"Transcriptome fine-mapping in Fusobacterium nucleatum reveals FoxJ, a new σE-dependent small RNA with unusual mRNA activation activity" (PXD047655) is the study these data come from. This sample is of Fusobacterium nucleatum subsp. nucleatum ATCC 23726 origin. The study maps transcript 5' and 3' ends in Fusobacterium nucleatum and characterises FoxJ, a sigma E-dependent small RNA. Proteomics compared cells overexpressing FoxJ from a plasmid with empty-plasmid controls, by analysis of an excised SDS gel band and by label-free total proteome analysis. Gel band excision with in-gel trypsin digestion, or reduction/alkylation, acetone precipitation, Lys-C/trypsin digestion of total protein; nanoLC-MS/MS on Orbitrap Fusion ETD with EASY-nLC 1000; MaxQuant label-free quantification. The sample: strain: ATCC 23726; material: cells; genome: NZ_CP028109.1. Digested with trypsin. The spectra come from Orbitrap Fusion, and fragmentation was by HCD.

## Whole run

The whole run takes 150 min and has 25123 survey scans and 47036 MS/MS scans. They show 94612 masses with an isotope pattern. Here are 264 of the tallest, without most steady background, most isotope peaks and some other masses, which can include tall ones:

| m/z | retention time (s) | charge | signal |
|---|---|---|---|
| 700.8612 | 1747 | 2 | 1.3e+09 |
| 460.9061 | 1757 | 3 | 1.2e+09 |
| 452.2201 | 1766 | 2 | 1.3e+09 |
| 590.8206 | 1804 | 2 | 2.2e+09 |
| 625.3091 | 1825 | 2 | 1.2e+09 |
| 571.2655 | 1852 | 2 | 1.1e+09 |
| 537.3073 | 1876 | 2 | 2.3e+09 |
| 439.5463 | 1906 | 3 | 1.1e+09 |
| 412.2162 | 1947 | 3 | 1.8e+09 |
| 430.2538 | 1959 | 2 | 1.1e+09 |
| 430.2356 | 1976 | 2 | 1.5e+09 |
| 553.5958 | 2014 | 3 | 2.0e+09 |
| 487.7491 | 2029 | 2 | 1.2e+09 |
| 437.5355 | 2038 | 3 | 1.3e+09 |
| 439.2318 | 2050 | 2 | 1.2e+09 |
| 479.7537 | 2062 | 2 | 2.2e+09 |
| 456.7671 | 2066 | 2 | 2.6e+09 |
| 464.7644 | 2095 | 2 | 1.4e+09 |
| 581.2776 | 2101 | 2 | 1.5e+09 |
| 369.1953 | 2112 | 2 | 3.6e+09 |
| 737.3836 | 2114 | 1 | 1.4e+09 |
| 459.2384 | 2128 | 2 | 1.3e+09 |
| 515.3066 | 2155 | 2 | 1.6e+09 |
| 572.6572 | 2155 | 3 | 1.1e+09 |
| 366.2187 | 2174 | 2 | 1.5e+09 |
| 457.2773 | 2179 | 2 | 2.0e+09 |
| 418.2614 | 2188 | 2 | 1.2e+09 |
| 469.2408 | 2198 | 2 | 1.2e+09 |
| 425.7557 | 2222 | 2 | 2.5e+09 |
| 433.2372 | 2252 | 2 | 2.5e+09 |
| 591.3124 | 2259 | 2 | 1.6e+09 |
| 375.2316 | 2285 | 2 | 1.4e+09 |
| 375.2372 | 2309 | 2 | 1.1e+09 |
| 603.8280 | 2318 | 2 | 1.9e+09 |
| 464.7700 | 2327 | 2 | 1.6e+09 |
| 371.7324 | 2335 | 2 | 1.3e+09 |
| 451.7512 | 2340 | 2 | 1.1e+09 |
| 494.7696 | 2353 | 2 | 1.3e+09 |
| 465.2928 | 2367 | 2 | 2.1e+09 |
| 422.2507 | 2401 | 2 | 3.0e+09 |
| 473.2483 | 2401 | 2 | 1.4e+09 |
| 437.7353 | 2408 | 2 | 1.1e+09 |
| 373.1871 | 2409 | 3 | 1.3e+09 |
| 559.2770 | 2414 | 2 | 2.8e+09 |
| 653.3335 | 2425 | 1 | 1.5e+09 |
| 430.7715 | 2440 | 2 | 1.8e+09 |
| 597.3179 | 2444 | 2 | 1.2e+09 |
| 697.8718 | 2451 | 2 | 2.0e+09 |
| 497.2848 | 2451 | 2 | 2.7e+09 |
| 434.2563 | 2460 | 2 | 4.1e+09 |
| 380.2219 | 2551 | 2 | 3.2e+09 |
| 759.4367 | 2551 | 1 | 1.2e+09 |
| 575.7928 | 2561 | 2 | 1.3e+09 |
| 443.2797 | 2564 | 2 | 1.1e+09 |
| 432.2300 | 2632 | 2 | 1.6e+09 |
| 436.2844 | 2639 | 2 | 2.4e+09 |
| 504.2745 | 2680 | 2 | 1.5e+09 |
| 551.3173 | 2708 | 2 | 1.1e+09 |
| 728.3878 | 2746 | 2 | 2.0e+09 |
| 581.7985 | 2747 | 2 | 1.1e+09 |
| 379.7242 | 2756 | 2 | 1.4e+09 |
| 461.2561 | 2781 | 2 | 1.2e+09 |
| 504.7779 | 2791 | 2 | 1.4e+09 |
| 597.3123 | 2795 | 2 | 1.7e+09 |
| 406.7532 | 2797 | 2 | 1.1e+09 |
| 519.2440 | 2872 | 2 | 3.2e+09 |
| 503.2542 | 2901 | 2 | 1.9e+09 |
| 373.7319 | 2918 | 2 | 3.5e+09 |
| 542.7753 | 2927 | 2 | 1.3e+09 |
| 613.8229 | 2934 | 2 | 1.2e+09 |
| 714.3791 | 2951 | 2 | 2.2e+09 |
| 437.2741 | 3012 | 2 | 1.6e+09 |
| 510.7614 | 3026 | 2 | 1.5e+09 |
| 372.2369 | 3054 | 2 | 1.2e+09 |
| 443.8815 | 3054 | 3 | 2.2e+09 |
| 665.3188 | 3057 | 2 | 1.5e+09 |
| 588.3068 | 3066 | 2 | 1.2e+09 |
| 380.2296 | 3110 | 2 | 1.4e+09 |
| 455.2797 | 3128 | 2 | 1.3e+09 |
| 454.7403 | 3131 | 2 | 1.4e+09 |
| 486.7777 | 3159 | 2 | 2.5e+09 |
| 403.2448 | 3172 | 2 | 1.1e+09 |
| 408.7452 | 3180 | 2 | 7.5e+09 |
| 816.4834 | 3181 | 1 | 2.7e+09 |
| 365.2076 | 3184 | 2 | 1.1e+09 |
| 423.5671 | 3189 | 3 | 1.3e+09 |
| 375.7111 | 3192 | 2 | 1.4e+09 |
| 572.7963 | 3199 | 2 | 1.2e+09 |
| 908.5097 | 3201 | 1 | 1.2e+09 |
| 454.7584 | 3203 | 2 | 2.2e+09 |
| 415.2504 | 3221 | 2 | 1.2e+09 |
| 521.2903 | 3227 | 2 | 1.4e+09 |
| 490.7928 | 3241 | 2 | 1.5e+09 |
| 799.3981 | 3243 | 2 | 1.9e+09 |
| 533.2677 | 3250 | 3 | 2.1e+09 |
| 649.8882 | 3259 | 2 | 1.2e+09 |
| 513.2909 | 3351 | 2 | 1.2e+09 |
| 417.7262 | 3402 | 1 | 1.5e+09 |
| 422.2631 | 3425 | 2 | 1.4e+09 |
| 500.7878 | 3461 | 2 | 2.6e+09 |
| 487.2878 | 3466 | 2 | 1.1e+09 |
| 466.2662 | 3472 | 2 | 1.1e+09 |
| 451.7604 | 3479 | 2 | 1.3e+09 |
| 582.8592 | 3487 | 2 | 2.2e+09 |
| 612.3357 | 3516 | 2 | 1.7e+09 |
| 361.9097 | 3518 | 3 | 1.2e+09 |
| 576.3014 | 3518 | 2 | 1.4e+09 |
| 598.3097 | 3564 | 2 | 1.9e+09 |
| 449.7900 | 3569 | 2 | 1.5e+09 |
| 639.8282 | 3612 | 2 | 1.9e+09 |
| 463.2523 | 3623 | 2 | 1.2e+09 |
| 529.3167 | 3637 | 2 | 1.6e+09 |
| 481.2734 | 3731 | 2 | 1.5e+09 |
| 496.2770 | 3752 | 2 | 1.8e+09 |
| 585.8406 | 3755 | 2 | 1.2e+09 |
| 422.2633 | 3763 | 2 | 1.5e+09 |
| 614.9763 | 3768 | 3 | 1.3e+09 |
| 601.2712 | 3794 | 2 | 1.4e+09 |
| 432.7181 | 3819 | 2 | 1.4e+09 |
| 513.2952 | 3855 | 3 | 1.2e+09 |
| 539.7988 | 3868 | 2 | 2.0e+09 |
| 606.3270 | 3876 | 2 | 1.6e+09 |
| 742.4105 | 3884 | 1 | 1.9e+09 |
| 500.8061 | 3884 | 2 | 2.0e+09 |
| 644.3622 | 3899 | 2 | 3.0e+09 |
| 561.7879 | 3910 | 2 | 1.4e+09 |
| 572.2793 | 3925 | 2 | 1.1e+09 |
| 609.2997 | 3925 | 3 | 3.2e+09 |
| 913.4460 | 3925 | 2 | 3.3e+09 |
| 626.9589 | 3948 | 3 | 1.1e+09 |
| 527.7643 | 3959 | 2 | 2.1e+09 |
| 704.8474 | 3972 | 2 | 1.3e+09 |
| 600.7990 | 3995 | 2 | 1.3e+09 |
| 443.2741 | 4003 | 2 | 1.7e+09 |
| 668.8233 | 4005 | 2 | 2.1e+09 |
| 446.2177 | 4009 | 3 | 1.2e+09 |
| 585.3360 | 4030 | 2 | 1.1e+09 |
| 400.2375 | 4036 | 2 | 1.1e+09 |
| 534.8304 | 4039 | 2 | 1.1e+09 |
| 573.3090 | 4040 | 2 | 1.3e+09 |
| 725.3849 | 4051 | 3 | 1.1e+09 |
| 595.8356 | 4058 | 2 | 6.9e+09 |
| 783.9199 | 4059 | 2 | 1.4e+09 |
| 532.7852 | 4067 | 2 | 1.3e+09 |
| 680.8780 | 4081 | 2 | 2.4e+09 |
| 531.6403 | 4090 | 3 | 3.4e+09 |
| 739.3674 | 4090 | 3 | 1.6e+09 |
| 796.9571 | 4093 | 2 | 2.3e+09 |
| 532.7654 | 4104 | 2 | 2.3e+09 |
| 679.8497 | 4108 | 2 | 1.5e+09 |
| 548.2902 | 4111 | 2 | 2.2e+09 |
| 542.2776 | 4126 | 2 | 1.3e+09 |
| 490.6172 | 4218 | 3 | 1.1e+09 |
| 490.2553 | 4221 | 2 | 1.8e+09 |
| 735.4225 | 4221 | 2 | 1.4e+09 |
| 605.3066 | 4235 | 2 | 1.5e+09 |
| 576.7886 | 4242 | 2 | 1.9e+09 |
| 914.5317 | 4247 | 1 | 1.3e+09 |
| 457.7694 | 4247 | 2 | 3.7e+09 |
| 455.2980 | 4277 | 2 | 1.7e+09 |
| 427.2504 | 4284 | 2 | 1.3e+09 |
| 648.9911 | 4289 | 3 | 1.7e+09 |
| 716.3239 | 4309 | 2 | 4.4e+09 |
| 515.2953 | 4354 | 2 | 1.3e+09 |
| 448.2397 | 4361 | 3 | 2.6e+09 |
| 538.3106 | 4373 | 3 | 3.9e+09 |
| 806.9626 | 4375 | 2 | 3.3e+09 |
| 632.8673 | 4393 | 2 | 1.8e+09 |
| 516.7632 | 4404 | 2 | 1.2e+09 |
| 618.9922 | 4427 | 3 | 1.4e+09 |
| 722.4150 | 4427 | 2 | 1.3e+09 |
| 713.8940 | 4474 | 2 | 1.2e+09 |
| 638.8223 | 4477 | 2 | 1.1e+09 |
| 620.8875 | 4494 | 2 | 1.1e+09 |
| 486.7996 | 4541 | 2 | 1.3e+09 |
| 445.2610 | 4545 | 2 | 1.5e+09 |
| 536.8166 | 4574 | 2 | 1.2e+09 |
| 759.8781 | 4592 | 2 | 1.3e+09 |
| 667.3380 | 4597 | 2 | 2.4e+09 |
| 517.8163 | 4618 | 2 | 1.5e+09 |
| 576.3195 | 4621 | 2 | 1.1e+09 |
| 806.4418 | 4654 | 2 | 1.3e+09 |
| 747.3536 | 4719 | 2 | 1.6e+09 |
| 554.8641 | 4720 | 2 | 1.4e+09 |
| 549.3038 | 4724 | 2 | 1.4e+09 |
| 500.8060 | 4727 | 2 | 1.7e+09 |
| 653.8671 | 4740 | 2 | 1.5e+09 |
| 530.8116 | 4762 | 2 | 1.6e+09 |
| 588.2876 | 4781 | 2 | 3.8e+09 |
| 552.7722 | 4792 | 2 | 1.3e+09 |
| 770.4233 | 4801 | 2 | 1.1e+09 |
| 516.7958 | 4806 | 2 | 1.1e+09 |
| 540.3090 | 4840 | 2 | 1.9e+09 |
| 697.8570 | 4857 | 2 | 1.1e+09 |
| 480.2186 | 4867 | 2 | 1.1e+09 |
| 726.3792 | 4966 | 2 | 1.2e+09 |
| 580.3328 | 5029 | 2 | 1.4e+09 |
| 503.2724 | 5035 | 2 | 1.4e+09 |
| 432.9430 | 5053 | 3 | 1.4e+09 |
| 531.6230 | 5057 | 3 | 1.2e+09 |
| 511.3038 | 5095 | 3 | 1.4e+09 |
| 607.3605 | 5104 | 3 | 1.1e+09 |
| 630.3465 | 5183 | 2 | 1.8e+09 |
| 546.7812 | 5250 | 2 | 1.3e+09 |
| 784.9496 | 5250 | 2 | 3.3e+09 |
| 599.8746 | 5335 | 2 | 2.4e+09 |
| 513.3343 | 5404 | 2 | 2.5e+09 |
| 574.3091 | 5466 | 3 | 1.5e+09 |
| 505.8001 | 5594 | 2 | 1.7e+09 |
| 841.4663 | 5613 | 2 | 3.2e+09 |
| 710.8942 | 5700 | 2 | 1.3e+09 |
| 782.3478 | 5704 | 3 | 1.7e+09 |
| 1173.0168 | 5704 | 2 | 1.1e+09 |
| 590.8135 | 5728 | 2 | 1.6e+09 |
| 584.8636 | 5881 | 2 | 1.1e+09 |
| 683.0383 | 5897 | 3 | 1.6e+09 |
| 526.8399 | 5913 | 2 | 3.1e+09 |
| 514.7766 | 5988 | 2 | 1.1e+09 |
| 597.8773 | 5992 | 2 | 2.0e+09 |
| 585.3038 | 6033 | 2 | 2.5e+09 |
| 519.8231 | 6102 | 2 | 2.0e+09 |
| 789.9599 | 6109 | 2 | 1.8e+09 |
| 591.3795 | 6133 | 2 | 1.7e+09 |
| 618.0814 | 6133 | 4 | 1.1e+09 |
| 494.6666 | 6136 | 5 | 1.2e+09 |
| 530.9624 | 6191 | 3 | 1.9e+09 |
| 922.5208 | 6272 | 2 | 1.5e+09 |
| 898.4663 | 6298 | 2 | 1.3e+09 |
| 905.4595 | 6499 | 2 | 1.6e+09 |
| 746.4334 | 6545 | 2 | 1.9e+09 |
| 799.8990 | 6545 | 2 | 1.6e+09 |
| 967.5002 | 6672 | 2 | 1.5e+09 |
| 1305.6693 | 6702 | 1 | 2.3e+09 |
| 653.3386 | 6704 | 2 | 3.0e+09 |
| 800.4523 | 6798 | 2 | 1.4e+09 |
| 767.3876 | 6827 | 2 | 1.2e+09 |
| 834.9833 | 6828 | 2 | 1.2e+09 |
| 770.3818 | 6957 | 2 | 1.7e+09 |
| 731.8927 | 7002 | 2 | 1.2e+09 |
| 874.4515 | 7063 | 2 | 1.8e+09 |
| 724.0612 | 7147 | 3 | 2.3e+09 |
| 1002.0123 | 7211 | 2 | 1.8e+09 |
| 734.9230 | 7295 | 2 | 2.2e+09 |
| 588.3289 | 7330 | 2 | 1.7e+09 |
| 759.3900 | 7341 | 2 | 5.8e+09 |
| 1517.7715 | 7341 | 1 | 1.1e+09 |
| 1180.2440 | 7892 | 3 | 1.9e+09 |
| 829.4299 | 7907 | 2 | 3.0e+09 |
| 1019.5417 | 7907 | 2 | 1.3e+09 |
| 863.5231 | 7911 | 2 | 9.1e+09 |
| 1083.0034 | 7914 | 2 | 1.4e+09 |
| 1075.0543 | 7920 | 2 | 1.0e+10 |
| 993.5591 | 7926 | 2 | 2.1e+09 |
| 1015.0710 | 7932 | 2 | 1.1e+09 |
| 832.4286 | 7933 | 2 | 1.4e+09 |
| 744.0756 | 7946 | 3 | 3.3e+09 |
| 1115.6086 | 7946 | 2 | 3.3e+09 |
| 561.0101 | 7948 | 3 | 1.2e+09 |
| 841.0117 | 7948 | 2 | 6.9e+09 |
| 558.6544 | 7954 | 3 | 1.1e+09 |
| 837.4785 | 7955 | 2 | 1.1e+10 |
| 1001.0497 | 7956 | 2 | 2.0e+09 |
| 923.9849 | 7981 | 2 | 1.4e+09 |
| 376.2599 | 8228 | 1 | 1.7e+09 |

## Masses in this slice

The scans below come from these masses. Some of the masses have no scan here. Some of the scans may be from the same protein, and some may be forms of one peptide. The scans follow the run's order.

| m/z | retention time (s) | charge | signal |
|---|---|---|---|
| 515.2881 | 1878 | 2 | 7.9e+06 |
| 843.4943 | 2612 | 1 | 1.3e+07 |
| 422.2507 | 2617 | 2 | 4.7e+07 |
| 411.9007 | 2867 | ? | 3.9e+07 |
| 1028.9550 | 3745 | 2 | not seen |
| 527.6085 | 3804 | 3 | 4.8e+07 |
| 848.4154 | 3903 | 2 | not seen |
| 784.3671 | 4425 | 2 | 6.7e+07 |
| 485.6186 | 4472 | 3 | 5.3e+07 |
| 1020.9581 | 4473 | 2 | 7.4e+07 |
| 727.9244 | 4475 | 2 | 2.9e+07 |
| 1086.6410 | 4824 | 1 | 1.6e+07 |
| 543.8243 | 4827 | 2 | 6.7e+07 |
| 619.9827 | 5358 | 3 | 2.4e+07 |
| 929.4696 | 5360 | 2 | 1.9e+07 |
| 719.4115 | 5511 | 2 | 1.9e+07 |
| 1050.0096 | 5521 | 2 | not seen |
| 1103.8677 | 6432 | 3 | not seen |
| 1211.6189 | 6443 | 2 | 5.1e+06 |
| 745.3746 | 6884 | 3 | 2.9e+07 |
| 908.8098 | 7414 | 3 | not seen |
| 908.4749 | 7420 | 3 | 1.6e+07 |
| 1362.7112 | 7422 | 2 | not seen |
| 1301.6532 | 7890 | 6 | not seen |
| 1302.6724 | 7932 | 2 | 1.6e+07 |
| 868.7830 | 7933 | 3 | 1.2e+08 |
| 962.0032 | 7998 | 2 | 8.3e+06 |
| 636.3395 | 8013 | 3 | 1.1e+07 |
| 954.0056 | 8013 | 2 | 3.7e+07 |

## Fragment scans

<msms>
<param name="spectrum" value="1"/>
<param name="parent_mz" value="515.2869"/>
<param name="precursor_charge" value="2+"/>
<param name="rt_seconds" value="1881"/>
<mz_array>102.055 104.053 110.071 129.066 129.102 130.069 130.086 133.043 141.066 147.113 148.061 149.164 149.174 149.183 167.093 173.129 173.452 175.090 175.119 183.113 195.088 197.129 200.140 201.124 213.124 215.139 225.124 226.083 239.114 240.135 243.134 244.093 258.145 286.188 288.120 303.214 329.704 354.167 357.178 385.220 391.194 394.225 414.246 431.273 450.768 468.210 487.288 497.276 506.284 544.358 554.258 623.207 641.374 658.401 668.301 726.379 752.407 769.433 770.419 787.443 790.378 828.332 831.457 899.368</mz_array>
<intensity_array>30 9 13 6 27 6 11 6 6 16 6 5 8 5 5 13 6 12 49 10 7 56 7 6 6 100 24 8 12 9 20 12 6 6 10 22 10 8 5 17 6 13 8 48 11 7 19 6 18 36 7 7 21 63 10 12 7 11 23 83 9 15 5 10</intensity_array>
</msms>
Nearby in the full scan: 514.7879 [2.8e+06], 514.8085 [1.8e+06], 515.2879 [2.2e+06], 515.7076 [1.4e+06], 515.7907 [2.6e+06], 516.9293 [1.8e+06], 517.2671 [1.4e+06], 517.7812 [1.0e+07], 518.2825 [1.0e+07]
Marked peaks:
102.055	a1
175.119	y1
215.139	a2
225.124	b2-H2O
226.083	EN-H2O internal
243.134	b2
244.093	EN internal
286.188	y2-NH3
303.214	y2
329.704	y5^2+
354.167	b3-H2O
357.178	LEN internal
385.220	y6-H2O^2+
394.225	y6^2+
414.246	y3-NH3
431.273	y3
450.768	y7^2+
468.210	b4-H2O
506.284	prec-H2O^2+
544.358	y4
641.374	y5-NH3
658.401	y5
769.433	y6-H2O
770.419	y6-NH3
787.443	y6
Likeliest peptide: ELENIQKR
P(correct): 99%
From: Holo-[acyl-carrier-protein] synthase (acpS, Q8RDZ7)
Likely co-fragmented peptide: MAC(+57.02)NYSER [z=2] - y3 391.194, y4 554.258, y5 668.301, y6 828.332, y7 899.368

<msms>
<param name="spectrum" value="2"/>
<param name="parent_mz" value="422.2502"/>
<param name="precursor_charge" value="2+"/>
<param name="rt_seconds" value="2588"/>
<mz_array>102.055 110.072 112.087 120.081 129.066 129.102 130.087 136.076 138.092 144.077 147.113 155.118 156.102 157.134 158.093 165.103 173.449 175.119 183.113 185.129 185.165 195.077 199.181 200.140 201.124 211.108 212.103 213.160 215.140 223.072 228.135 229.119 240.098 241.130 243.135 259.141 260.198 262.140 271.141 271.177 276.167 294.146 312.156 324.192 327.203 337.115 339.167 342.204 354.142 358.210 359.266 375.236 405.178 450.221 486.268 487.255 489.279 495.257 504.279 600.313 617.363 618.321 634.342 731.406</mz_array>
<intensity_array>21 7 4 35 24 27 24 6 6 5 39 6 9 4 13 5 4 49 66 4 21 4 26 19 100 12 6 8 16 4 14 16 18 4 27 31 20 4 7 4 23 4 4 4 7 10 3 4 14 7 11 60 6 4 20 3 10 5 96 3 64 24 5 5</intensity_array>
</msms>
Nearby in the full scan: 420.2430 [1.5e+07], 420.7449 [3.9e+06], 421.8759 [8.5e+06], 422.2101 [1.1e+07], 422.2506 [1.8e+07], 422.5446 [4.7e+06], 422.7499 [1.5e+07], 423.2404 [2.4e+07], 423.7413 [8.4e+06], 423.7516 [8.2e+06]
Marked peaks:
102.055	a1
129.102	y1-H2O
130.087	y1-NH3
147.113	y1
240.098	b2-H2O
260.198	y2
354.142	b3-H2O
359.266	y3
Likeliest peptide: EQNIVLK
P(correct): 90%
From: Peptidase T (pepT, P58794)

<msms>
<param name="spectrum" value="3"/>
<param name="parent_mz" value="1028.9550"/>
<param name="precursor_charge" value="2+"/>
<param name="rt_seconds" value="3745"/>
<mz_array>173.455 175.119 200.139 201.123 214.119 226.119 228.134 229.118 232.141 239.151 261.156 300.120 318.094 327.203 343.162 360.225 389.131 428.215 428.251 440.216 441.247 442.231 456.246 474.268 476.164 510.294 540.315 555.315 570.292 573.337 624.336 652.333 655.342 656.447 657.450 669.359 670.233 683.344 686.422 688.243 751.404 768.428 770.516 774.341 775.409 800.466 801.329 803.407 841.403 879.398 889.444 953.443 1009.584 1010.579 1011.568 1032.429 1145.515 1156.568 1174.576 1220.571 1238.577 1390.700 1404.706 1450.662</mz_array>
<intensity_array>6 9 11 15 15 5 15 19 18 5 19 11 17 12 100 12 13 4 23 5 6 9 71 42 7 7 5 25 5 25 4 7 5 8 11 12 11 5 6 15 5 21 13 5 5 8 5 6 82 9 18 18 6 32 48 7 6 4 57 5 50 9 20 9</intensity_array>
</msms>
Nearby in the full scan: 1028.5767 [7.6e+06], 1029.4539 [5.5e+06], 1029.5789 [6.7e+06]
Marked peaks:
200.139	y2-H2O
201.123	y2-NH3
318.094	b3
389.131	b4
476.164	b5
688.243	b7-H2O
801.329	b8-H2O
889.444	y8-CH4SO
953.443	y8
1174.576	y11-CH4SO
1220.571	y11-H2O
1238.577	y11
Likeliest peptide: SDDASETIPSTPSQM(+15.99)EFAK
P(correct): 90%
From: Peptidase T (pepT, P58794)

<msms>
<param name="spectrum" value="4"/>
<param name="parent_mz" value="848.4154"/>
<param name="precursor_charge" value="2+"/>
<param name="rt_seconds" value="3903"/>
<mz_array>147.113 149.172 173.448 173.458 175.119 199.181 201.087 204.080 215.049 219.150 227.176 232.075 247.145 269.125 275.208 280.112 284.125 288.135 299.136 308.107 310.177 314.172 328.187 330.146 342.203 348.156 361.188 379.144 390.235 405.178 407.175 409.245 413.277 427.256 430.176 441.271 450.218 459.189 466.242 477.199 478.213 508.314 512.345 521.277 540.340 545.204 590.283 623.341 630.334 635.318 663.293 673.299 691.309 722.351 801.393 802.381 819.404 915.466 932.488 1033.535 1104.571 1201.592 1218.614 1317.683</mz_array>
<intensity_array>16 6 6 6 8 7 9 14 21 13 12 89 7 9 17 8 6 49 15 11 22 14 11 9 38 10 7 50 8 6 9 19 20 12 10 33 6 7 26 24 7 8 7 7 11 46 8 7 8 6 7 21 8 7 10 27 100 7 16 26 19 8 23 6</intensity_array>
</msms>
Marked peaks:
147.113	y1
204.080	a2
219.150	FV-CO internal
232.075	b2
247.145	FV internal
275.208	y2
280.112	C(+57.02)F-CO internal
299.136	PSN internal
308.107	C(+57.02)F internal
361.188	FVN internal
379.144	b3
390.235	y3
407.175	C(+57.02)FV internal
430.176	PSNM internal
450.218	a4
478.213	b4
521.277	y4
545.204	PSNMD internal
635.318	y5
663.293	b6
673.299	PSNMDK internal
722.351	y6
801.393	y7-H2O
802.381	y7-NH3
819.404	y7
915.466	y8-NH3
932.488	y8
1033.535	y9
1104.571	y10
1201.592	y11-NH3
1218.614	y11
1317.683	y12
Likeliest peptide: AC(+57.02)FVNATLPSNMDKK
P(correct): 99%
From: a variant or close relative of Peptidase T (pepT, P58794)

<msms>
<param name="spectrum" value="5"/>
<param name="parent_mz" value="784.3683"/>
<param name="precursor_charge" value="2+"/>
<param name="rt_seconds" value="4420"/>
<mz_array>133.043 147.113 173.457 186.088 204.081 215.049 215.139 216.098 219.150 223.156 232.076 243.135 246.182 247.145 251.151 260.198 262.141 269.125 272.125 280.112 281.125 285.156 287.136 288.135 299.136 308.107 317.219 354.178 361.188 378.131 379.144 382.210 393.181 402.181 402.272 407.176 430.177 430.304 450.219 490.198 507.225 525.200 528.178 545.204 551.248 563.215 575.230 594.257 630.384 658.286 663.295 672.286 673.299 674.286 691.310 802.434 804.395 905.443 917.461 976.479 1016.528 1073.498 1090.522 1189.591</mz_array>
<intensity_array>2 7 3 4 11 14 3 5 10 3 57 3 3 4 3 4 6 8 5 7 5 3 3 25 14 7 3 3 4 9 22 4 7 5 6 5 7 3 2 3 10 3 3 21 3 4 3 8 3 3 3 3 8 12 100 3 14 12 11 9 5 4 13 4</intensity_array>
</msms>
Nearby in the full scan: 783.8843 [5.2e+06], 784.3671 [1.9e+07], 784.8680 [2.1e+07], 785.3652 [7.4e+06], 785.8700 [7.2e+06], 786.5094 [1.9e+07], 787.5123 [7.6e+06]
Relative to scan 4, the neutral mass is about 128.09 Da lighter. Shared peaks include that scan's b2, b3, b6 and y1. Moved by the same mass: scan 4's y3 to 262.141 (y2 here), y4 to 393.181 (y3 here), y5 to 507.225 (y4 here), y6 to 594.257 (y5 here), y7 to 691.310 (y6 here).
Marked peaks:
133.043	imm(C(cam))
147.113	y1
186.088	NA internal
204.081	a2
215.139	TL internal
219.150	FV-CO internal
232.076	b2
247.145	FV internal
262.141	y2
269.125	NAT-H2O internal
280.112	C(+57.02)F-CO internal
281.125	PSN-H2O internal
285.156	VNA internal
287.136	NAT internal
299.136	PSN internal
308.107	C(+57.02)F internal
361.188	FVN internal
379.144	b3
393.181	y3
407.176	C(+57.02)FV internal
430.177	PSNM internal
490.198	y4-NH3
507.225	y4
545.204	PSNMD internal
575.230	b5-NH3
594.257	y5
663.295	b6
673.299	y6-H2O
674.286	y6-NH3
691.310	y6
804.395	y7
905.443	y8
976.479	y9
1073.498	y10-NH3
1090.522	y10
1189.591	y11
Likeliest peptide: AC(+57.02)FVNATLPSNMDK
P(correct): 99%
From: a variant or close relative of Peptidase T (pepT, P58794)

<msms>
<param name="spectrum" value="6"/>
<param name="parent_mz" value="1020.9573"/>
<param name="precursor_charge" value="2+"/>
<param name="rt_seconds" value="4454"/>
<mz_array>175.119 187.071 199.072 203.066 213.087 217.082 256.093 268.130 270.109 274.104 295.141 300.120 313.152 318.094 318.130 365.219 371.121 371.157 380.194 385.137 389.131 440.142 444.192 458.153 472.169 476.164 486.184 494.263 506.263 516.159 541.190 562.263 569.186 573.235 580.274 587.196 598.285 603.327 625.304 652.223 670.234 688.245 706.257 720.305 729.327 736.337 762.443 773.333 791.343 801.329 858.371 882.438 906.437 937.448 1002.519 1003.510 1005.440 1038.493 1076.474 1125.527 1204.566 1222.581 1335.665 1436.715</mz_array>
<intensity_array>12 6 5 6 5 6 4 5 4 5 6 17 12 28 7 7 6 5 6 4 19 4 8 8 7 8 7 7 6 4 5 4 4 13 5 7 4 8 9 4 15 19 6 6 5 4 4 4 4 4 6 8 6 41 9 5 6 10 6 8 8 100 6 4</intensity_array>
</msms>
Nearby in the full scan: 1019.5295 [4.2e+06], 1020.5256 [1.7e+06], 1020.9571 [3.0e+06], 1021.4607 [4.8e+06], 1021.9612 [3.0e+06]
Compared with scan 3, this peptide measures about 16.00 Da lighter. The peaks in common include scan 3's b3, b4 and b5. Shifted by that mass: that scan's y8 to 937.448, y11 to 1222.581.
Marked peaks:
187.071	DA internal
199.072	SE-H2O internal
203.066	b2
217.082	SE internal
256.093	DAS-H2O internal
274.104	DAS internal
295.141	PSQ-H2O internal
300.120	SET-H2O internal
313.152	PSQ internal
318.094	b3
318.130	SET internal
365.219	y3
371.121	b4-H2O
389.131	b4
444.192	PSQM internal
458.153	b5-H2O
476.164	b5
494.263	y4
573.235	PSQME internal
587.196	b6-H2O
598.285	PSTPSQ internal
625.304	y5
688.245	b7-H2O
706.257	b7
720.305	PSQMEF internal
736.337	y6-NH3
801.329	b8-H2O
937.448	y8
1038.493	y9
1125.527	y10
1204.566	y11-H2O
1222.581	y11
1335.665	y12
1436.715	y13
Likeliest peptide: SDDASETIPSTPSQMEFAK
P(correct): 99%
From: Peptidase T (pepT, P58794)

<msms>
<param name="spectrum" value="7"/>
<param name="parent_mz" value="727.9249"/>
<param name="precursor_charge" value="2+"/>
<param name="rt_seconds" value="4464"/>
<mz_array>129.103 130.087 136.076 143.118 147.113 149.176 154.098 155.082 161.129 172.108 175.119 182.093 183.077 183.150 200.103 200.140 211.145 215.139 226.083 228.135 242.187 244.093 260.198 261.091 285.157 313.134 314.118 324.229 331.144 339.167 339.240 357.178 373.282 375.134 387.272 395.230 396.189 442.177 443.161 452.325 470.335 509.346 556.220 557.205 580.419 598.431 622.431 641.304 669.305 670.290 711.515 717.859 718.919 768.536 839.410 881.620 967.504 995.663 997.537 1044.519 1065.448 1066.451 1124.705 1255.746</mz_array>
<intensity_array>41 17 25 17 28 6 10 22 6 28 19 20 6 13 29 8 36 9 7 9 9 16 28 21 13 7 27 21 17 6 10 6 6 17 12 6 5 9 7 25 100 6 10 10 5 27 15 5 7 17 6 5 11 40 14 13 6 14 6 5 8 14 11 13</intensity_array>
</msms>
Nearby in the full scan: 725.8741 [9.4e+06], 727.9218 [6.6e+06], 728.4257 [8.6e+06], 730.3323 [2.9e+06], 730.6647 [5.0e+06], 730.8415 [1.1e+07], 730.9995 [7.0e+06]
Marked peaks:
129.103	y1-H2O
130.087	y1-NH3
147.113	y1
172.108	a2
182.093	b2-H2O
183.077	b2-NH3
183.150	PL-CO internal
200.103	b2
200.140	NL-CO internal
211.145	PL internal
226.083	EN-H2O internal
228.135	NL internal
242.187	y2-H2O
244.093	EN internal
260.198	y2
261.091	ME internal
285.157	NLG internal
313.134	b3-H2O
314.118	b3-NH3
324.229	PLI internal
331.144	b3
339.167	ENL-H2O internal
339.240	IKP internal
357.178	ENL internal
373.282	y3
375.134	MEN internal
442.177	b4-H2O
443.161	b4-NH3
452.325	y4-H2O
470.335	y4
556.220	b5-H2O
557.205	b5-NH3
598.431	y5
669.305	b6-H2O
670.290	b6-NH3
711.515	y6
718.919	prec-H2O^2+
768.536	y7
839.410	b8-H2O
881.620	y8
967.504	b9-H2O
995.663	y9
1124.705	y10
1255.746	y11
Likeliest peptide: QAMENLGIKPLIK
P(correct): 99%
From: Peptidase T (pepT, P58794)

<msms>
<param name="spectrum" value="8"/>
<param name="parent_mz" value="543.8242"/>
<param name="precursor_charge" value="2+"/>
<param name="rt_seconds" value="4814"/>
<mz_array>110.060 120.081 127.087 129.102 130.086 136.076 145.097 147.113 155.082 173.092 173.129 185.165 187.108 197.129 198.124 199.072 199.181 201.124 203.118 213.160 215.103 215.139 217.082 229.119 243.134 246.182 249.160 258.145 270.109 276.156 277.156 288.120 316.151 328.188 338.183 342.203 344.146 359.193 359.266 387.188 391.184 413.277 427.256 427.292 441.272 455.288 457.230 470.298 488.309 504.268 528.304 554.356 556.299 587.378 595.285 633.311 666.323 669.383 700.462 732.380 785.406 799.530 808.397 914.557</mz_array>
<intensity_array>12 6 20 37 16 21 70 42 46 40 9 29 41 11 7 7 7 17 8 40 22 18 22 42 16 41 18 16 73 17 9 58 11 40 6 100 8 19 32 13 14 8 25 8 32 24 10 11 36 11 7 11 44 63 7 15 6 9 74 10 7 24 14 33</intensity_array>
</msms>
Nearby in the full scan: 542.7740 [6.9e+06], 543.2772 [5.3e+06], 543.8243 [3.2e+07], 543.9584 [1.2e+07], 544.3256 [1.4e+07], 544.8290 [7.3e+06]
Marked peaks:
129.102	y1-H2O
130.086	y1-NH3
145.097	a2
147.113	y1
155.082	b2-H2O
173.092	b2
185.165	VI-CO internal
187.108	DV-CO internal
199.072	TD-H2O internal
201.124	VE-CO internal
213.160	VI internal
215.103	DV internal
215.139	EI-CO internal
217.082	TD internal
229.119	VE internal
243.134	EI internal
246.182	y2
270.109	b3-H2O
288.120	b3
316.151	TDV internal
328.188	DVI internal
342.203	IVE internal
359.193	a4
359.266	y3
387.188	b4
427.256	DVIV internal
441.272	VIVE internal
455.288	IVEI internal
470.298	y4-H2O
488.309	y4
587.378	y5
700.462	y6
799.530	y7
914.557	y8
Likeliest peptide: ATDVIVEIVK
P(correct): 99%
From: Peptidase T (pepT, P58794)

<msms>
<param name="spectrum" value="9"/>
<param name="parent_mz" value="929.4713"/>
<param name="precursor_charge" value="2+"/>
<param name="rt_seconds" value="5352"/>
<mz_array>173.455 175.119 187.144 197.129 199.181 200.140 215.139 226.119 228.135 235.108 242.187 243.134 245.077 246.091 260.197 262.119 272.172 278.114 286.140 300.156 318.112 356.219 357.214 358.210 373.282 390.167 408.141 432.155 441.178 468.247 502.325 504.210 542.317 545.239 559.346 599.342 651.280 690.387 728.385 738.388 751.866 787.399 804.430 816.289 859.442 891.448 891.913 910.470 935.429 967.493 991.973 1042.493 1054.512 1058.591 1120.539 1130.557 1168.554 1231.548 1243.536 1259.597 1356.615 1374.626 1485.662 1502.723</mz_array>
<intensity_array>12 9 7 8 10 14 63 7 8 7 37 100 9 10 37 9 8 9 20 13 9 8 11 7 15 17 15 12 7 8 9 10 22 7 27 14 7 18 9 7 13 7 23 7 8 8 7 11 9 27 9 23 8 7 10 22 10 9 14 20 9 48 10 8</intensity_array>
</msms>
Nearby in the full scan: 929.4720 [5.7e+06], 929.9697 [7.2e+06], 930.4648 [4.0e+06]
Marked peaks:
215.139	a2
242.187	y2-H2O
243.134	b2
245.077	DE internal
246.091	NM internal
260.197	y2
278.114	YN internal
300.156	GEI internal
318.112	MGE internal
356.219	b3
357.214	LKD internal
373.282	y3
408.141	DEY internal
432.155	NMGE internal
441.178	YYN internal
502.325	y4
542.317	y5-NH3
559.346	y5
599.342	b5
690.387	y6
728.385	b6
751.866	y12^2+
787.399	y7-NH3
804.430	y7
891.448	b7
967.493	y8
1054.512	b8
1130.557	y9
1168.554	b9
1259.597	y10
1356.615	b11
1374.626	y11
1485.662	b12
1502.723	y12
Likeliest peptide: LELKDEYYNMGEIIK
P(correct): 99%
From: Peptidase T (pepT, P58794)

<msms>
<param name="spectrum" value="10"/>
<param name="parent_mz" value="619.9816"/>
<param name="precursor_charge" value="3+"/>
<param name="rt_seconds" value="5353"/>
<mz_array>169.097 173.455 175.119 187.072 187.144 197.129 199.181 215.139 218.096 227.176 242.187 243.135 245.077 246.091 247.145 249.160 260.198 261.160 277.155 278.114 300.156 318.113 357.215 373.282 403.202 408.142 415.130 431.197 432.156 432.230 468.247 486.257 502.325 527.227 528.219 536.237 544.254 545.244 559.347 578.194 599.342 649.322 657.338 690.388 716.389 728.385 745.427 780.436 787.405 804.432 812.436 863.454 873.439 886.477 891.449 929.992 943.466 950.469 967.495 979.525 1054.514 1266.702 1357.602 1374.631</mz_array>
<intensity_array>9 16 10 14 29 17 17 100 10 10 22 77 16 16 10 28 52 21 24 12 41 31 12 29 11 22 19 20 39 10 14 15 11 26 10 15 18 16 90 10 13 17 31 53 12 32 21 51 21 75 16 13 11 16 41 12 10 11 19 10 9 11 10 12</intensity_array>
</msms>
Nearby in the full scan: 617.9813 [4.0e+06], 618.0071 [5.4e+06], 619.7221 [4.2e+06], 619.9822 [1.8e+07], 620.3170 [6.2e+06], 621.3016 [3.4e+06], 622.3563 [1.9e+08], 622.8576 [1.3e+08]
The same neutral mass as scan 9, at another charge and at about the same time. Shared peaks include scan 9's y2, y3, y4, y5, y6, y7, y8 and y11.
Marked peaks:
187.072	GE internal
187.144	y3^2+
199.181	II-CO internal
215.139	a2
218.096	NM-CO internal
227.176	II internal
242.187	y2-H2O
243.135	b2
245.077	DE internal
246.091	NM internal
260.198	y2
278.114	YN internal
300.156	GEI internal
318.113	MGE internal
357.215	LKD internal
373.282	y3
408.142	DEY internal
431.197	MGEI internal
432.156	NMGE internal
486.257	ELKD internal
502.325	y4
536.237	KDEY internal
559.347	y5
599.342	b5
690.388	y6
728.385	b6
787.405	y7-NH3
804.432	y7
863.454	a7
873.439	b7-H2O
891.449	b7
950.469	y8-NH3
967.495	y8
1054.514	b8
1357.602	y11-NH3
1374.631	y11
Likeliest peptide: LELKDEYYNMGEIIK
P(correct): 99%
From: Peptidase T (pepT, P58794)

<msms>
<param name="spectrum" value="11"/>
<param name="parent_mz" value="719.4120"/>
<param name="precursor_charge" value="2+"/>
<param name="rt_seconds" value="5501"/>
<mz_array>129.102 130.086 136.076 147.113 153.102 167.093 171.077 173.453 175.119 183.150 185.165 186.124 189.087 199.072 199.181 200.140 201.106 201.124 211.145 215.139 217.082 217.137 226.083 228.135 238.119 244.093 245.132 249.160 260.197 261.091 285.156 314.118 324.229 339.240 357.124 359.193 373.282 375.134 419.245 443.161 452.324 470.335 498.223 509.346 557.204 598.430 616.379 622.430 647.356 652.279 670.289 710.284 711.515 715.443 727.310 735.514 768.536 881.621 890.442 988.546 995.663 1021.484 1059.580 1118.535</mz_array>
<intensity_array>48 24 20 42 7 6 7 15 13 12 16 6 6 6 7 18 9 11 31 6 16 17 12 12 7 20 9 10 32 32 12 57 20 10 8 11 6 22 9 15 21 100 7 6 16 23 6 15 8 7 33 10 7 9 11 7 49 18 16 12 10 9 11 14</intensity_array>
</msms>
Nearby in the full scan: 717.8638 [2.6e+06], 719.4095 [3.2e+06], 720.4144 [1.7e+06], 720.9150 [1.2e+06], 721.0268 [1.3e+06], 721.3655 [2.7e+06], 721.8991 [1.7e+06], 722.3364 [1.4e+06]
Compared with scan 7, this peptide measures about 17.03 Da lighter. The peaks in common include that scan's y2, y3, y4, y5, y6, y7, y8 and y9. Shifted by that mass: that scan's b3 to 314.118.
Marked peaks:
129.102	y1-H2O
130.086	y1-NH3
147.113	y1
183.150	PL-CO internal
200.140	NL-CO internal
211.145	PL internal
226.083	EN-H2O internal
228.135	NL internal
244.093	EN internal
260.197	y2
261.091	ME internal
285.156	NLG internal
314.118	b3
324.229	PLI internal
339.240	IKP internal
357.124	MEN-H2O internal
373.282	y3
375.134	MEN internal
443.161	b4
452.324	y4-H2O
470.335	y4
557.204	b5
598.430	y5
652.279	b6-H2O
670.289	b6
710.284	b7-NH3
711.515	y6
727.310	b7
768.536	y7
881.621	y8
995.663	y9
Likeliest peptide: (-17.03)-QAMENLGIKPLIK
P(correct): 99%
From: Peptidase T (pepT, P58794)

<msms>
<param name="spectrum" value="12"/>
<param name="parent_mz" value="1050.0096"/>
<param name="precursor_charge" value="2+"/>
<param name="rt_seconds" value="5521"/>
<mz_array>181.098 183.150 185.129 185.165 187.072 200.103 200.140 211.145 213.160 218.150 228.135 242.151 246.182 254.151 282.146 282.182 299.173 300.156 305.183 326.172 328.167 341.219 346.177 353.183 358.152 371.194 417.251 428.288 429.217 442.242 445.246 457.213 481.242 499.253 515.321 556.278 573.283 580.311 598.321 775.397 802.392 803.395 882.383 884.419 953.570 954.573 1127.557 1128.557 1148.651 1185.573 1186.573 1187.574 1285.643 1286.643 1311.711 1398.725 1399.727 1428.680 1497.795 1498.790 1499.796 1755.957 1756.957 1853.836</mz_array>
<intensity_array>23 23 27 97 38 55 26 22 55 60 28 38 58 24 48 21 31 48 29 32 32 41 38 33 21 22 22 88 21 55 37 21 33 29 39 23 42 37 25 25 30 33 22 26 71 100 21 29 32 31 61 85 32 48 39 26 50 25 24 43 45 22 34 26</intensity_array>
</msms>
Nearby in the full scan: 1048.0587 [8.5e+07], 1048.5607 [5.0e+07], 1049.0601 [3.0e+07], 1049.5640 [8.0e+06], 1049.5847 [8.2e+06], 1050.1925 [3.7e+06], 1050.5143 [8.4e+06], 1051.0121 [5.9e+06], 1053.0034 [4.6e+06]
Marked peaks:
185.129	b2
246.182	y2
884.419	y16^2+
1127.557	y10
1128.557	y10 13C
1428.680	b14
1853.836	b17
Likeliest peptide: IAFGPDEEIGRGADYFDVK
P(correct): 90%
From: Peptidase T (pepT, P58794)

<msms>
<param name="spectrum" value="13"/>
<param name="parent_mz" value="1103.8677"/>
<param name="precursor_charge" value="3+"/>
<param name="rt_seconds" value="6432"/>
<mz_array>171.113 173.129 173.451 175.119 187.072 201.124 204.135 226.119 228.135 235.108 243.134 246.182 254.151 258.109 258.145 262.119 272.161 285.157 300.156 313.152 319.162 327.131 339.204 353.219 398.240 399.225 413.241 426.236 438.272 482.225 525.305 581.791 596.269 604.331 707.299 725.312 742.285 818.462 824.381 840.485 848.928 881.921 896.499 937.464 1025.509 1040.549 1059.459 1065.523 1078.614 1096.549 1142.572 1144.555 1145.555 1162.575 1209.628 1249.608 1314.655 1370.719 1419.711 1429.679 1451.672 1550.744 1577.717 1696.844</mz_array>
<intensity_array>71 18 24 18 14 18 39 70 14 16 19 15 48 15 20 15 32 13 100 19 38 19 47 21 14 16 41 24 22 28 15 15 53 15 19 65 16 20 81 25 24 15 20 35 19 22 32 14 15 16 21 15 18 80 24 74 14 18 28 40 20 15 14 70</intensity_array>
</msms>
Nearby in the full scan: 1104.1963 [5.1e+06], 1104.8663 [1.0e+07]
Marked peaks:
171.113	b2
173.129	TV-CO internal
187.072	AD internal
201.124	TV internal
204.135	y2
226.119	PQ internal
254.151	b3-H2O
258.109	AEG internal
258.145	TVG internal
262.119	FN internal
272.161	b3
300.156	EGI internal
313.152	SPQ internal
319.162	y3
339.204	PQI internal
353.219	b4-H2O
426.236	ISPQ internal
438.272	PQIV internal
482.225	y4
581.791	y10^2+
596.269	y5
707.299	y6-H2O
725.312	y6
824.381	y7
896.499	b9
937.464	y8
1065.523	y9
1142.572	b11
1145.555	y10-NH3
1162.575	y10
1249.608	y11
1314.655	b13
1419.711	y13
1429.679	b14
Likeliest peptide: VATVGFIAHMDTADFNAEGISPQIVENYDGK
P(correct): 99%
From: Peptidase T (pepT, P58794)

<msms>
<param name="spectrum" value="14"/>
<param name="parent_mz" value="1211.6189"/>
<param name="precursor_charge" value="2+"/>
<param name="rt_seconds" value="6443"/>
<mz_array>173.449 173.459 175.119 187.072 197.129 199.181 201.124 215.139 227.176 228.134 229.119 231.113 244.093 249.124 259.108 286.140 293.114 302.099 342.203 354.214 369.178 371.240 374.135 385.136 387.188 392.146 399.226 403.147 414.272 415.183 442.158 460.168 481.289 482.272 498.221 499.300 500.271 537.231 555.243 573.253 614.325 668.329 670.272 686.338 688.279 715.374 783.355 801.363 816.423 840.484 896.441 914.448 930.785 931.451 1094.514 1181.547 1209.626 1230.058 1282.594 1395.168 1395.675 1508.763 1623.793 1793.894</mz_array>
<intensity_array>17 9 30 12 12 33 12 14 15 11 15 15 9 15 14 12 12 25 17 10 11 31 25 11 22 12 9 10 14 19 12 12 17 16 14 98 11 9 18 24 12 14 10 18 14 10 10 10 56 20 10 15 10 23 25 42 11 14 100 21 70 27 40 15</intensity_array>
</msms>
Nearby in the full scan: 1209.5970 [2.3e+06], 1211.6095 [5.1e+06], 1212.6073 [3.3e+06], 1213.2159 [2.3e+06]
Marked peaks: no ion series assigned
Likeliest peptide: no peptide assigned
Several fragments fit a peptide of similar m/z: LIDGETGIDLITSYDTTDQPVR [z=2] - y1 175.119, b2 227.176, b3 342.203, y3 371.240, b4 399.226, y4 499.300, y5 614.325, b7 686.338, y6 715.374, y7 816.423, b9 914.448, y8 931.451, y9 1094.514, y10 1181.547, y11 1282.594, y12 1395.675, y13 1508.763, y14 1623.793, y16 1793.894

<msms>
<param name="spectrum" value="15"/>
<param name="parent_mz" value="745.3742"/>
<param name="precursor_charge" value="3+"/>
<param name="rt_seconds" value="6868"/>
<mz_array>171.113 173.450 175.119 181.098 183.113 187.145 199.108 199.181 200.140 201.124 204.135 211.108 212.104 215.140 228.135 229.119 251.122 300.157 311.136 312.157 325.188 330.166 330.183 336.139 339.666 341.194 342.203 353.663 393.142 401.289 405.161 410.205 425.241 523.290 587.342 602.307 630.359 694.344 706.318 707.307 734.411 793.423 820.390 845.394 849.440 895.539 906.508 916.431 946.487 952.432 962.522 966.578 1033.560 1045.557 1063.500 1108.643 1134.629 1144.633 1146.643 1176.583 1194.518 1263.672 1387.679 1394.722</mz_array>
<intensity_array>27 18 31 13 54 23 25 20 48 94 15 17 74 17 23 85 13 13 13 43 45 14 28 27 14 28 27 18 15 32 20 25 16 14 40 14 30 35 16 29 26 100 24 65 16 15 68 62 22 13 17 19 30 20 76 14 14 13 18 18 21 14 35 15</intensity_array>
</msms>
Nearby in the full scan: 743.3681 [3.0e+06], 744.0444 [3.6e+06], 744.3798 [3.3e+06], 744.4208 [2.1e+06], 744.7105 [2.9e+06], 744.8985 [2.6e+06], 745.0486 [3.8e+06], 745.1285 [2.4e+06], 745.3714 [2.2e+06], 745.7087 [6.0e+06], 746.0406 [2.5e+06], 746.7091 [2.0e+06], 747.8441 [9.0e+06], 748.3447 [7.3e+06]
Marked peaks:
183.113	b2-H2O
201.124	b2
204.135	y2
325.188	PNI internal
330.183	b3-H2O
336.139	FMG internal
341.194	y3
410.205	PTPN internal
523.290	PTPNI internal
602.307	y5
694.344	y13^2+
845.394	y8
916.431	y9
1063.500	y10
1176.583	y11
1387.679	y13
Likeliest peptide: ISFMGLPTPNIFAGGENFHGK
P(correct): 90%
From: Peptidase T (pepT, P58794)
Likely co-fragmented peptide: QVEETHIMENIIYNDLIR [z=3] - y1 175.119, b2 228.135, y3 401.289, y5 630.359, y6 793.423, y7 906.508

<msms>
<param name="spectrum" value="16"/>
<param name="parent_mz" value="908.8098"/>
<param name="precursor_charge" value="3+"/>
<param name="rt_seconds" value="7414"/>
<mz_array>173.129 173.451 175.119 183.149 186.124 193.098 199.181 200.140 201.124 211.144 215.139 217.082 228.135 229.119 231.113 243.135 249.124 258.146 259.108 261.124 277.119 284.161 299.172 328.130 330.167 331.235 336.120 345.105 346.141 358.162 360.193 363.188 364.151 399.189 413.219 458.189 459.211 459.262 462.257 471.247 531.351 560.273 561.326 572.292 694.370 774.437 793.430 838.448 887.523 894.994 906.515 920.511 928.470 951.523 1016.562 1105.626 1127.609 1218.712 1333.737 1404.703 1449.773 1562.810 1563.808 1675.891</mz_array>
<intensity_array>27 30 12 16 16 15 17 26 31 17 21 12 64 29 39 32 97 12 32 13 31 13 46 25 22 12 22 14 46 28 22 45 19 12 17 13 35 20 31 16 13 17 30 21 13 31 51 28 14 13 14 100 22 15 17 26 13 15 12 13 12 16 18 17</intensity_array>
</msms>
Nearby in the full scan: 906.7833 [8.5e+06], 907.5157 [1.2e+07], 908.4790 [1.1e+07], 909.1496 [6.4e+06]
Marked peaks:
249.124	a2
258.146	y2-H2O
259.108	b2-H2O
277.119	b2
330.167	LTD internal
345.105	NDD internal
346.141	b3-H2O
358.162	DLE internal
360.193	PYV internal
363.188	y3
364.151	b3
458.189	LNDD internal
459.211	TDLE internal
459.262	PYVV internal
462.257	y4
471.247	DLEI internal
560.273	b5-H2O
561.326	y5
838.448	y15^2+
894.994	y16^2+
920.511	y8
1105.626	y10
1218.712	y11
1333.737	y12
1562.810	y14
1563.808	y14 13C
1675.891	y15
Likeliest peptide: EFSLTDLEILNDDLGKPYVVVSEK via the M+1 peak
P(correct): 99%
From: Holo-[acyl-carrier-protein] synthase (acpS, Q8RDZ7)

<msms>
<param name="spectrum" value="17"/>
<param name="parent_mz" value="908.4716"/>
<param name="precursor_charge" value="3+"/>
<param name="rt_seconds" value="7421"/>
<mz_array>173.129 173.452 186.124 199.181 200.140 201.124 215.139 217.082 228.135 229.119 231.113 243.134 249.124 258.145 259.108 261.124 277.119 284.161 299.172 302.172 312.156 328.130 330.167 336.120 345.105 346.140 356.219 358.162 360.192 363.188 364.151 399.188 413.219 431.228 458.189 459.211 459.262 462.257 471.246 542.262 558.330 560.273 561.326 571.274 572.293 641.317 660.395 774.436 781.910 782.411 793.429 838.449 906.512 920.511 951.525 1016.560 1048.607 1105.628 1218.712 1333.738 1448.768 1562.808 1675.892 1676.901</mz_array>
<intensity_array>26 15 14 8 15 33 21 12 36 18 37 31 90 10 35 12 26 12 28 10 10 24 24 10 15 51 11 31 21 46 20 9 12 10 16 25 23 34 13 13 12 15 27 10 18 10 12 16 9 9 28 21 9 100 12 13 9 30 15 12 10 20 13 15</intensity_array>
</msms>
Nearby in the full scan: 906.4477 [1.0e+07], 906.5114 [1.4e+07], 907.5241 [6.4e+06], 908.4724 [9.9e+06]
Marked peaks:
173.129	SL-CO internal
186.124	GK internal
200.140	LN-CO internal
201.124	SL internal
215.139	LT internal
217.082	TD internal
228.135	LN internal
229.119	DL internal
243.134	LE internal
249.124	a2
258.145	y2-H2O
259.108	b2-H2O
261.124	PY internal
277.119	b2
284.161	SLT-H2O internal
302.172	SLT internal
312.156	LTD-H2O internal
330.167	LTD internal
345.105	NDD internal
346.140	b3-H2O
356.219	LEI internal
358.162	DLE internal
360.192	PYV internal
363.188	y3
364.151	b3
458.189	LNDD internal
459.211	TDLE internal
459.262	PYVV internal
462.257	y4
471.246	DLEI internal
558.330	PYVVV internal
560.273	b5-H2O
561.326	y5
660.395	y6
781.910	y14^2+
782.411	y14^2+ 13C
838.449	y15^2+
920.511	y8
1048.607	y9
1105.628	y10
1218.712	y11
1333.738	y12
1448.768	y13
1562.808	y14
1675.892	y15
1676.901	y15 13C
Likeliest peptide: EFSLTDLEILNDDLGKPYVVVSEK
P(correct): 99%
From: Holo-[acyl-carrier-protein] synthase (acpS, Q8RDZ7)

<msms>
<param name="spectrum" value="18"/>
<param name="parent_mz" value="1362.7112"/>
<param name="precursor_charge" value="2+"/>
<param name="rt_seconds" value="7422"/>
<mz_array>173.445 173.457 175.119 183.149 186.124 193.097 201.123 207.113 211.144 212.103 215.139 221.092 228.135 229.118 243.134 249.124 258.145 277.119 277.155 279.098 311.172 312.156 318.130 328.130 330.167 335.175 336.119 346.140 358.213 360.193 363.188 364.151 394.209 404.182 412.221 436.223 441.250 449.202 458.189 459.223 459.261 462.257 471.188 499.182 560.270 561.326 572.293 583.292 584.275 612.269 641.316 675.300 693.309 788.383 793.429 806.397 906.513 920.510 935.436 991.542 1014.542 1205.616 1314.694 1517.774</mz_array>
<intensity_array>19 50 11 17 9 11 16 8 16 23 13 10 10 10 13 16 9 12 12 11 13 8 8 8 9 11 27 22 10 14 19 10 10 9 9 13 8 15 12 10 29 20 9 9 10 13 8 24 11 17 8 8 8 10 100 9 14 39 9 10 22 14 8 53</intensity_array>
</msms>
Marked peaks:
249.124	a2
258.145	y2-H2O
277.119	b2
312.156	LTD-H2O internal
330.167	LTD internal
346.140	b3-H2O
360.193	PYV internal
363.188	y3
364.151	b3
458.189	LNDD internal
459.223	b4-H2O
459.261	PYVV internal
462.257	y4
560.270	b5-H2O
561.326	y5
675.300	b6-H2O
693.309	b6
788.383	b7-H2O
806.397	b7
920.510	y8
935.436	b8
Likeliest peptide: EFSLTDLEILNDDLGKPYVVVSEK via the M+1 peak
P(correct): 90%
From: Holo-[acyl-carrier-protein] synthase (acpS, Q8RDZ7)

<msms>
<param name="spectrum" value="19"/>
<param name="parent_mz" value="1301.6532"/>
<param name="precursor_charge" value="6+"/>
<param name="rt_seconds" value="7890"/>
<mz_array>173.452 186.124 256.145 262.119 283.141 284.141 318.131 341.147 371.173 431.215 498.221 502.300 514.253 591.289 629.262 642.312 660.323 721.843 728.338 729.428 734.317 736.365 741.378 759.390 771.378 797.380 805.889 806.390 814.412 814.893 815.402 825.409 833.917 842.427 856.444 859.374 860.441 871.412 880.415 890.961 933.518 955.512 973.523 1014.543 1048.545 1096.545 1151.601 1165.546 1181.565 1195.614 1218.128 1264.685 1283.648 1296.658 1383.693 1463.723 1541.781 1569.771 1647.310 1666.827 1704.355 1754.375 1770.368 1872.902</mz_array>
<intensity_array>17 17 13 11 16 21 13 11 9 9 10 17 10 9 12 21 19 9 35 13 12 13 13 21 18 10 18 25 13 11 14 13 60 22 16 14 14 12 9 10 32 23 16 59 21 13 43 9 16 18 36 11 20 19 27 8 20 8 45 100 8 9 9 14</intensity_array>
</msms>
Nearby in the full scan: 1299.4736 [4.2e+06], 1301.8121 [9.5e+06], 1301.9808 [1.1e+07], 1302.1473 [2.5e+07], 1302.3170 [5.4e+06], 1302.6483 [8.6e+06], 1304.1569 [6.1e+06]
Marked peaks: no ion series assigned
Likeliest peptide: not identified

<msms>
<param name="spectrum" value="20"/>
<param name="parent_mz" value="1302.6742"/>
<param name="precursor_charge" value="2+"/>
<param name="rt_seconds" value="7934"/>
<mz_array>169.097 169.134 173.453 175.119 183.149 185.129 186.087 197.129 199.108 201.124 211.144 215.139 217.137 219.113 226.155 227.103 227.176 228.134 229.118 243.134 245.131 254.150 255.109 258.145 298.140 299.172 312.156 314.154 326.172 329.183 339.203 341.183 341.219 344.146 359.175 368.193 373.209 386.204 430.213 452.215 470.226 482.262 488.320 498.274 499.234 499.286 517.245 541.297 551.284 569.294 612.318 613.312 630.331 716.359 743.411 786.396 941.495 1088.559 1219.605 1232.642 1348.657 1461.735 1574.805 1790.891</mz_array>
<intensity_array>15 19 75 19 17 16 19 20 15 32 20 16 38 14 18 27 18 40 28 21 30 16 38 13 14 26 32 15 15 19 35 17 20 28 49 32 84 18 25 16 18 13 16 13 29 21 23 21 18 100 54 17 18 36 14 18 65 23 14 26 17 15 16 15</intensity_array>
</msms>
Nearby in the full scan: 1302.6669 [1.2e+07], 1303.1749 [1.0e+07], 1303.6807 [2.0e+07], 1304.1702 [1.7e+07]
Marked peaks:
217.137	a2
245.131	b2
258.145	y2-H2O
299.172	INA internal
326.172	EVP internal
341.183	PKD internal
344.146	DEV internal
359.175	b3
373.209	y3
386.204	INAS internal
430.213	b4
470.226	PKDE internal
499.234	b5-H2O
517.245	b5
569.294	PKDEV internal
612.318	b6-H2O
630.331	b6
743.411	b7
941.495	y8
1088.559	y9
1219.605	y10
1348.657	y11
1461.735	y12
1574.805	y13
1790.891	y15
Likeliest peptide: MINASLIASEIIEMFPKDEVPEK
P(correct): 99%
From: Peptidase T (pepT, P58794)

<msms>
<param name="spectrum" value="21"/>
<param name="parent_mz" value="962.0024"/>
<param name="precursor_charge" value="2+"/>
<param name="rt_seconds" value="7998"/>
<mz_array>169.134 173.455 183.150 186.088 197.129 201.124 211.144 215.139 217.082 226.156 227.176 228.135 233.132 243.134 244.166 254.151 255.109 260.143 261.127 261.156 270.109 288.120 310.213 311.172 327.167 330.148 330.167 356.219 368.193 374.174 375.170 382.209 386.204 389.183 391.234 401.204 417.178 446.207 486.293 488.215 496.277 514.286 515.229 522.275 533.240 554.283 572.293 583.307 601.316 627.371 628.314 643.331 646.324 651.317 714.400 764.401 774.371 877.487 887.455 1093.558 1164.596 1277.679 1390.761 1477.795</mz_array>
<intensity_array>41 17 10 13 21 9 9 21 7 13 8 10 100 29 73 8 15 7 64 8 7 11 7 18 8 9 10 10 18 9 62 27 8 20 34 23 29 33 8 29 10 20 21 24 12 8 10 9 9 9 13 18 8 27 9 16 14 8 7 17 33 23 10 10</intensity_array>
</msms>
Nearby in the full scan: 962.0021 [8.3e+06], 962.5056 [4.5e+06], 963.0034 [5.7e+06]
Marked peaks:
186.088	NA internal
197.129	b2-CH4SO
201.124	SL internal
215.139	EI-CO internal
217.082	SE internal
226.156	y2-H2O
227.176	LI internal
228.135	IN internal
233.132	a2
243.134	EI internal
244.166	y2
261.127	b2
270.109	ASE-H2O internal
288.120	ASE internal
311.172	b3-CH4SO
330.167	SEI internal
356.219	EII internal
374.174	IEM internal
375.170	b3
382.209	b4-CH4SO
386.204	INAS internal
391.234	y3
401.204	IASE internal
446.207	b4
515.229	b5-H2O
522.275	y4
533.240	b5
628.314	b6-H2O
646.324	b6
651.317	y5
764.401	y6
877.487	y7
1093.558	y9
1164.596	y10
1277.679	y11
1390.761	y12
1477.795	y13
Likeliest peptide: M(+15.99)INASLIASEIIEMFPK
P(correct): 99%
From: Peptidase T (pepT, P58794)

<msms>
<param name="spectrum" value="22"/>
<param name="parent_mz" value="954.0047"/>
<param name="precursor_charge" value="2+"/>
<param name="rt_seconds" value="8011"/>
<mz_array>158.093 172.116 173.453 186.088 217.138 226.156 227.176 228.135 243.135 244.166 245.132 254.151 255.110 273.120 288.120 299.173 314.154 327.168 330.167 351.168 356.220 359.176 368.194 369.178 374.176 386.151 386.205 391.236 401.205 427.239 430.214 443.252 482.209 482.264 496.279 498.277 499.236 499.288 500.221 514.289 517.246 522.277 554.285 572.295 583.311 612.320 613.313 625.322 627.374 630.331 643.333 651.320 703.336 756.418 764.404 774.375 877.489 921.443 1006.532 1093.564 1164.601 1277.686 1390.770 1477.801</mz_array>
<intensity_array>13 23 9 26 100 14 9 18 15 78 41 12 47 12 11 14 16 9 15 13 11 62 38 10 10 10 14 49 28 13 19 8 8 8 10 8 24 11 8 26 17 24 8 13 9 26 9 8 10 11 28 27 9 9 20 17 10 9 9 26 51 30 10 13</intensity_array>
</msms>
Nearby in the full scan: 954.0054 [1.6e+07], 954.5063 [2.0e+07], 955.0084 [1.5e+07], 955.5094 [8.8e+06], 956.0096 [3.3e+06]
Relative to scan 21, the neutral mass is about 16.00 Da lighter. Shared peaks include that scan's y5, y6, y7, y9, y10, y11, y12 and y13. Moved by the same mass: that scan's b2 to 245.132, b3 to 359.176, b4 to 430.214, b5 to 517.246, b6 to 630.331.
Marked peaks:
158.093	NA-CO internal
186.088	NA internal
217.138	a2
226.156	y2-H2O
227.176	LI internal
228.135	IN internal
243.135	EI internal
244.166	y2
245.132	b2
255.110	NAS-H2O internal
273.120	NAS internal
288.120	ASE internal
299.173	INA internal
330.167	SEI internal
356.220	EII internal
359.176	b3
374.176	IEM internal
386.205	INAS internal
391.236	y3
401.205	IASE internal
430.214	b4
443.252	SEII internal
499.236	b5-H2O
500.221	b5-NH3
517.246	b5
522.277	y4
612.320	b6-H2O
630.331	b6
651.320	y5
764.404	y6
877.489	y7
1006.532	y8
1093.564	y9
1164.601	y10
1277.686	y11
1390.770	y12
1477.801	y13
Likeliest peptide: MINASLIASEIIEMFPK
P(correct): 99%
From: Peptidase T (pepT, P58794)

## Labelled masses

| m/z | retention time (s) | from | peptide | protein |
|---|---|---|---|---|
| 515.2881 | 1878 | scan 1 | ELENIQKR | acpS |
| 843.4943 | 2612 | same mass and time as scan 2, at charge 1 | EQNIVLK | pepT |
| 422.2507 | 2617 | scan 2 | EQNIVLK | pepT |
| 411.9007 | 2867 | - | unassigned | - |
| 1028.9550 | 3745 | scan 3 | SDDASETIPSTPSQM(+15.99)EFAK | pepT |
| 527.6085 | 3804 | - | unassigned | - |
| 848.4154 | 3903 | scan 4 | AC(+57.02)FVNATLPSNMDKK | a variant or close relative of pepT |
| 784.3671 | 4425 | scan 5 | AC(+57.02)FVNATLPSNMDK | a variant or close relative of pepT |
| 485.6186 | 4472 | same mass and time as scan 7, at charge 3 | QAMENLGIKPLIK | pepT |
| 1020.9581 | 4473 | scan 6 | SDDASETIPSTPSQMEFAK | pepT |
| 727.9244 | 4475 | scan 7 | QAMENLGIKPLIK | pepT |
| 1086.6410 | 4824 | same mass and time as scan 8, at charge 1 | ATDVIVEIVK | pepT |
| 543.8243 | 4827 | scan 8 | ATDVIVEIVK | pepT |
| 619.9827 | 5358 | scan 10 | LELKDEYYNMGEIIK | pepT |
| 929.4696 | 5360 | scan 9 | LELKDEYYNMGEIIK | pepT |
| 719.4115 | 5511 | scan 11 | (-17.03)-QAMENLGIKPLIK | pepT |
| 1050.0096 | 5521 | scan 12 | IAFGPDEEIGRGADYFDVK | pepT |
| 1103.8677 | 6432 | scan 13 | VATVGFIAHMDTADFNAEGISPQIVENYDGK | pepT |
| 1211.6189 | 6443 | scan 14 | unassigned | - |
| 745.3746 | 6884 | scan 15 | ISFMGLPTPNIFAGGENFHGK | pepT |
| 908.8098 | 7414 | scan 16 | EFSLTDLEILNDDLGKPYVVVSEK via the M+1 peak | acpS |
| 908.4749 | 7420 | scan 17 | EFSLTDLEILNDDLGKPYVVVSEK | acpS |
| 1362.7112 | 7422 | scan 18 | EFSLTDLEILNDDLGKPYVVVSEK via the M+1 peak | acpS |
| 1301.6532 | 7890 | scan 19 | unassigned | - |
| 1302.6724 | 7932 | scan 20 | MINASLIASEIIEMFPKDEVPEK | pepT |
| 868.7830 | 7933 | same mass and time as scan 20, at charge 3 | MINASLIASEIIEMFPKDEVPEK | pepT |
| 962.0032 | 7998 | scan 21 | M(+15.99)INASLIASEIIEMFPK | pepT |
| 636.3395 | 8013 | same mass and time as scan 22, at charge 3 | MINASLIASEIIEMFPK | pepT |
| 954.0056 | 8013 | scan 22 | MINASLIASEIIEMFPK | pepT |

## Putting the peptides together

- Scans 1, 16, 17 and 18: 2 peptides of Holo-[acyl-carrier-protein] synthase (acpS, Q8RDZ7). These scans cover residues 33-40 and 67-90 of its 122 residues.
- Scans 2, 3, 4, 5, 6, 7, 8, 9, 10, 11, 12, 13, 15, 20, 21 and 22: 12 peptides of Peptidase T (pepT, P58794) or of its close relatives.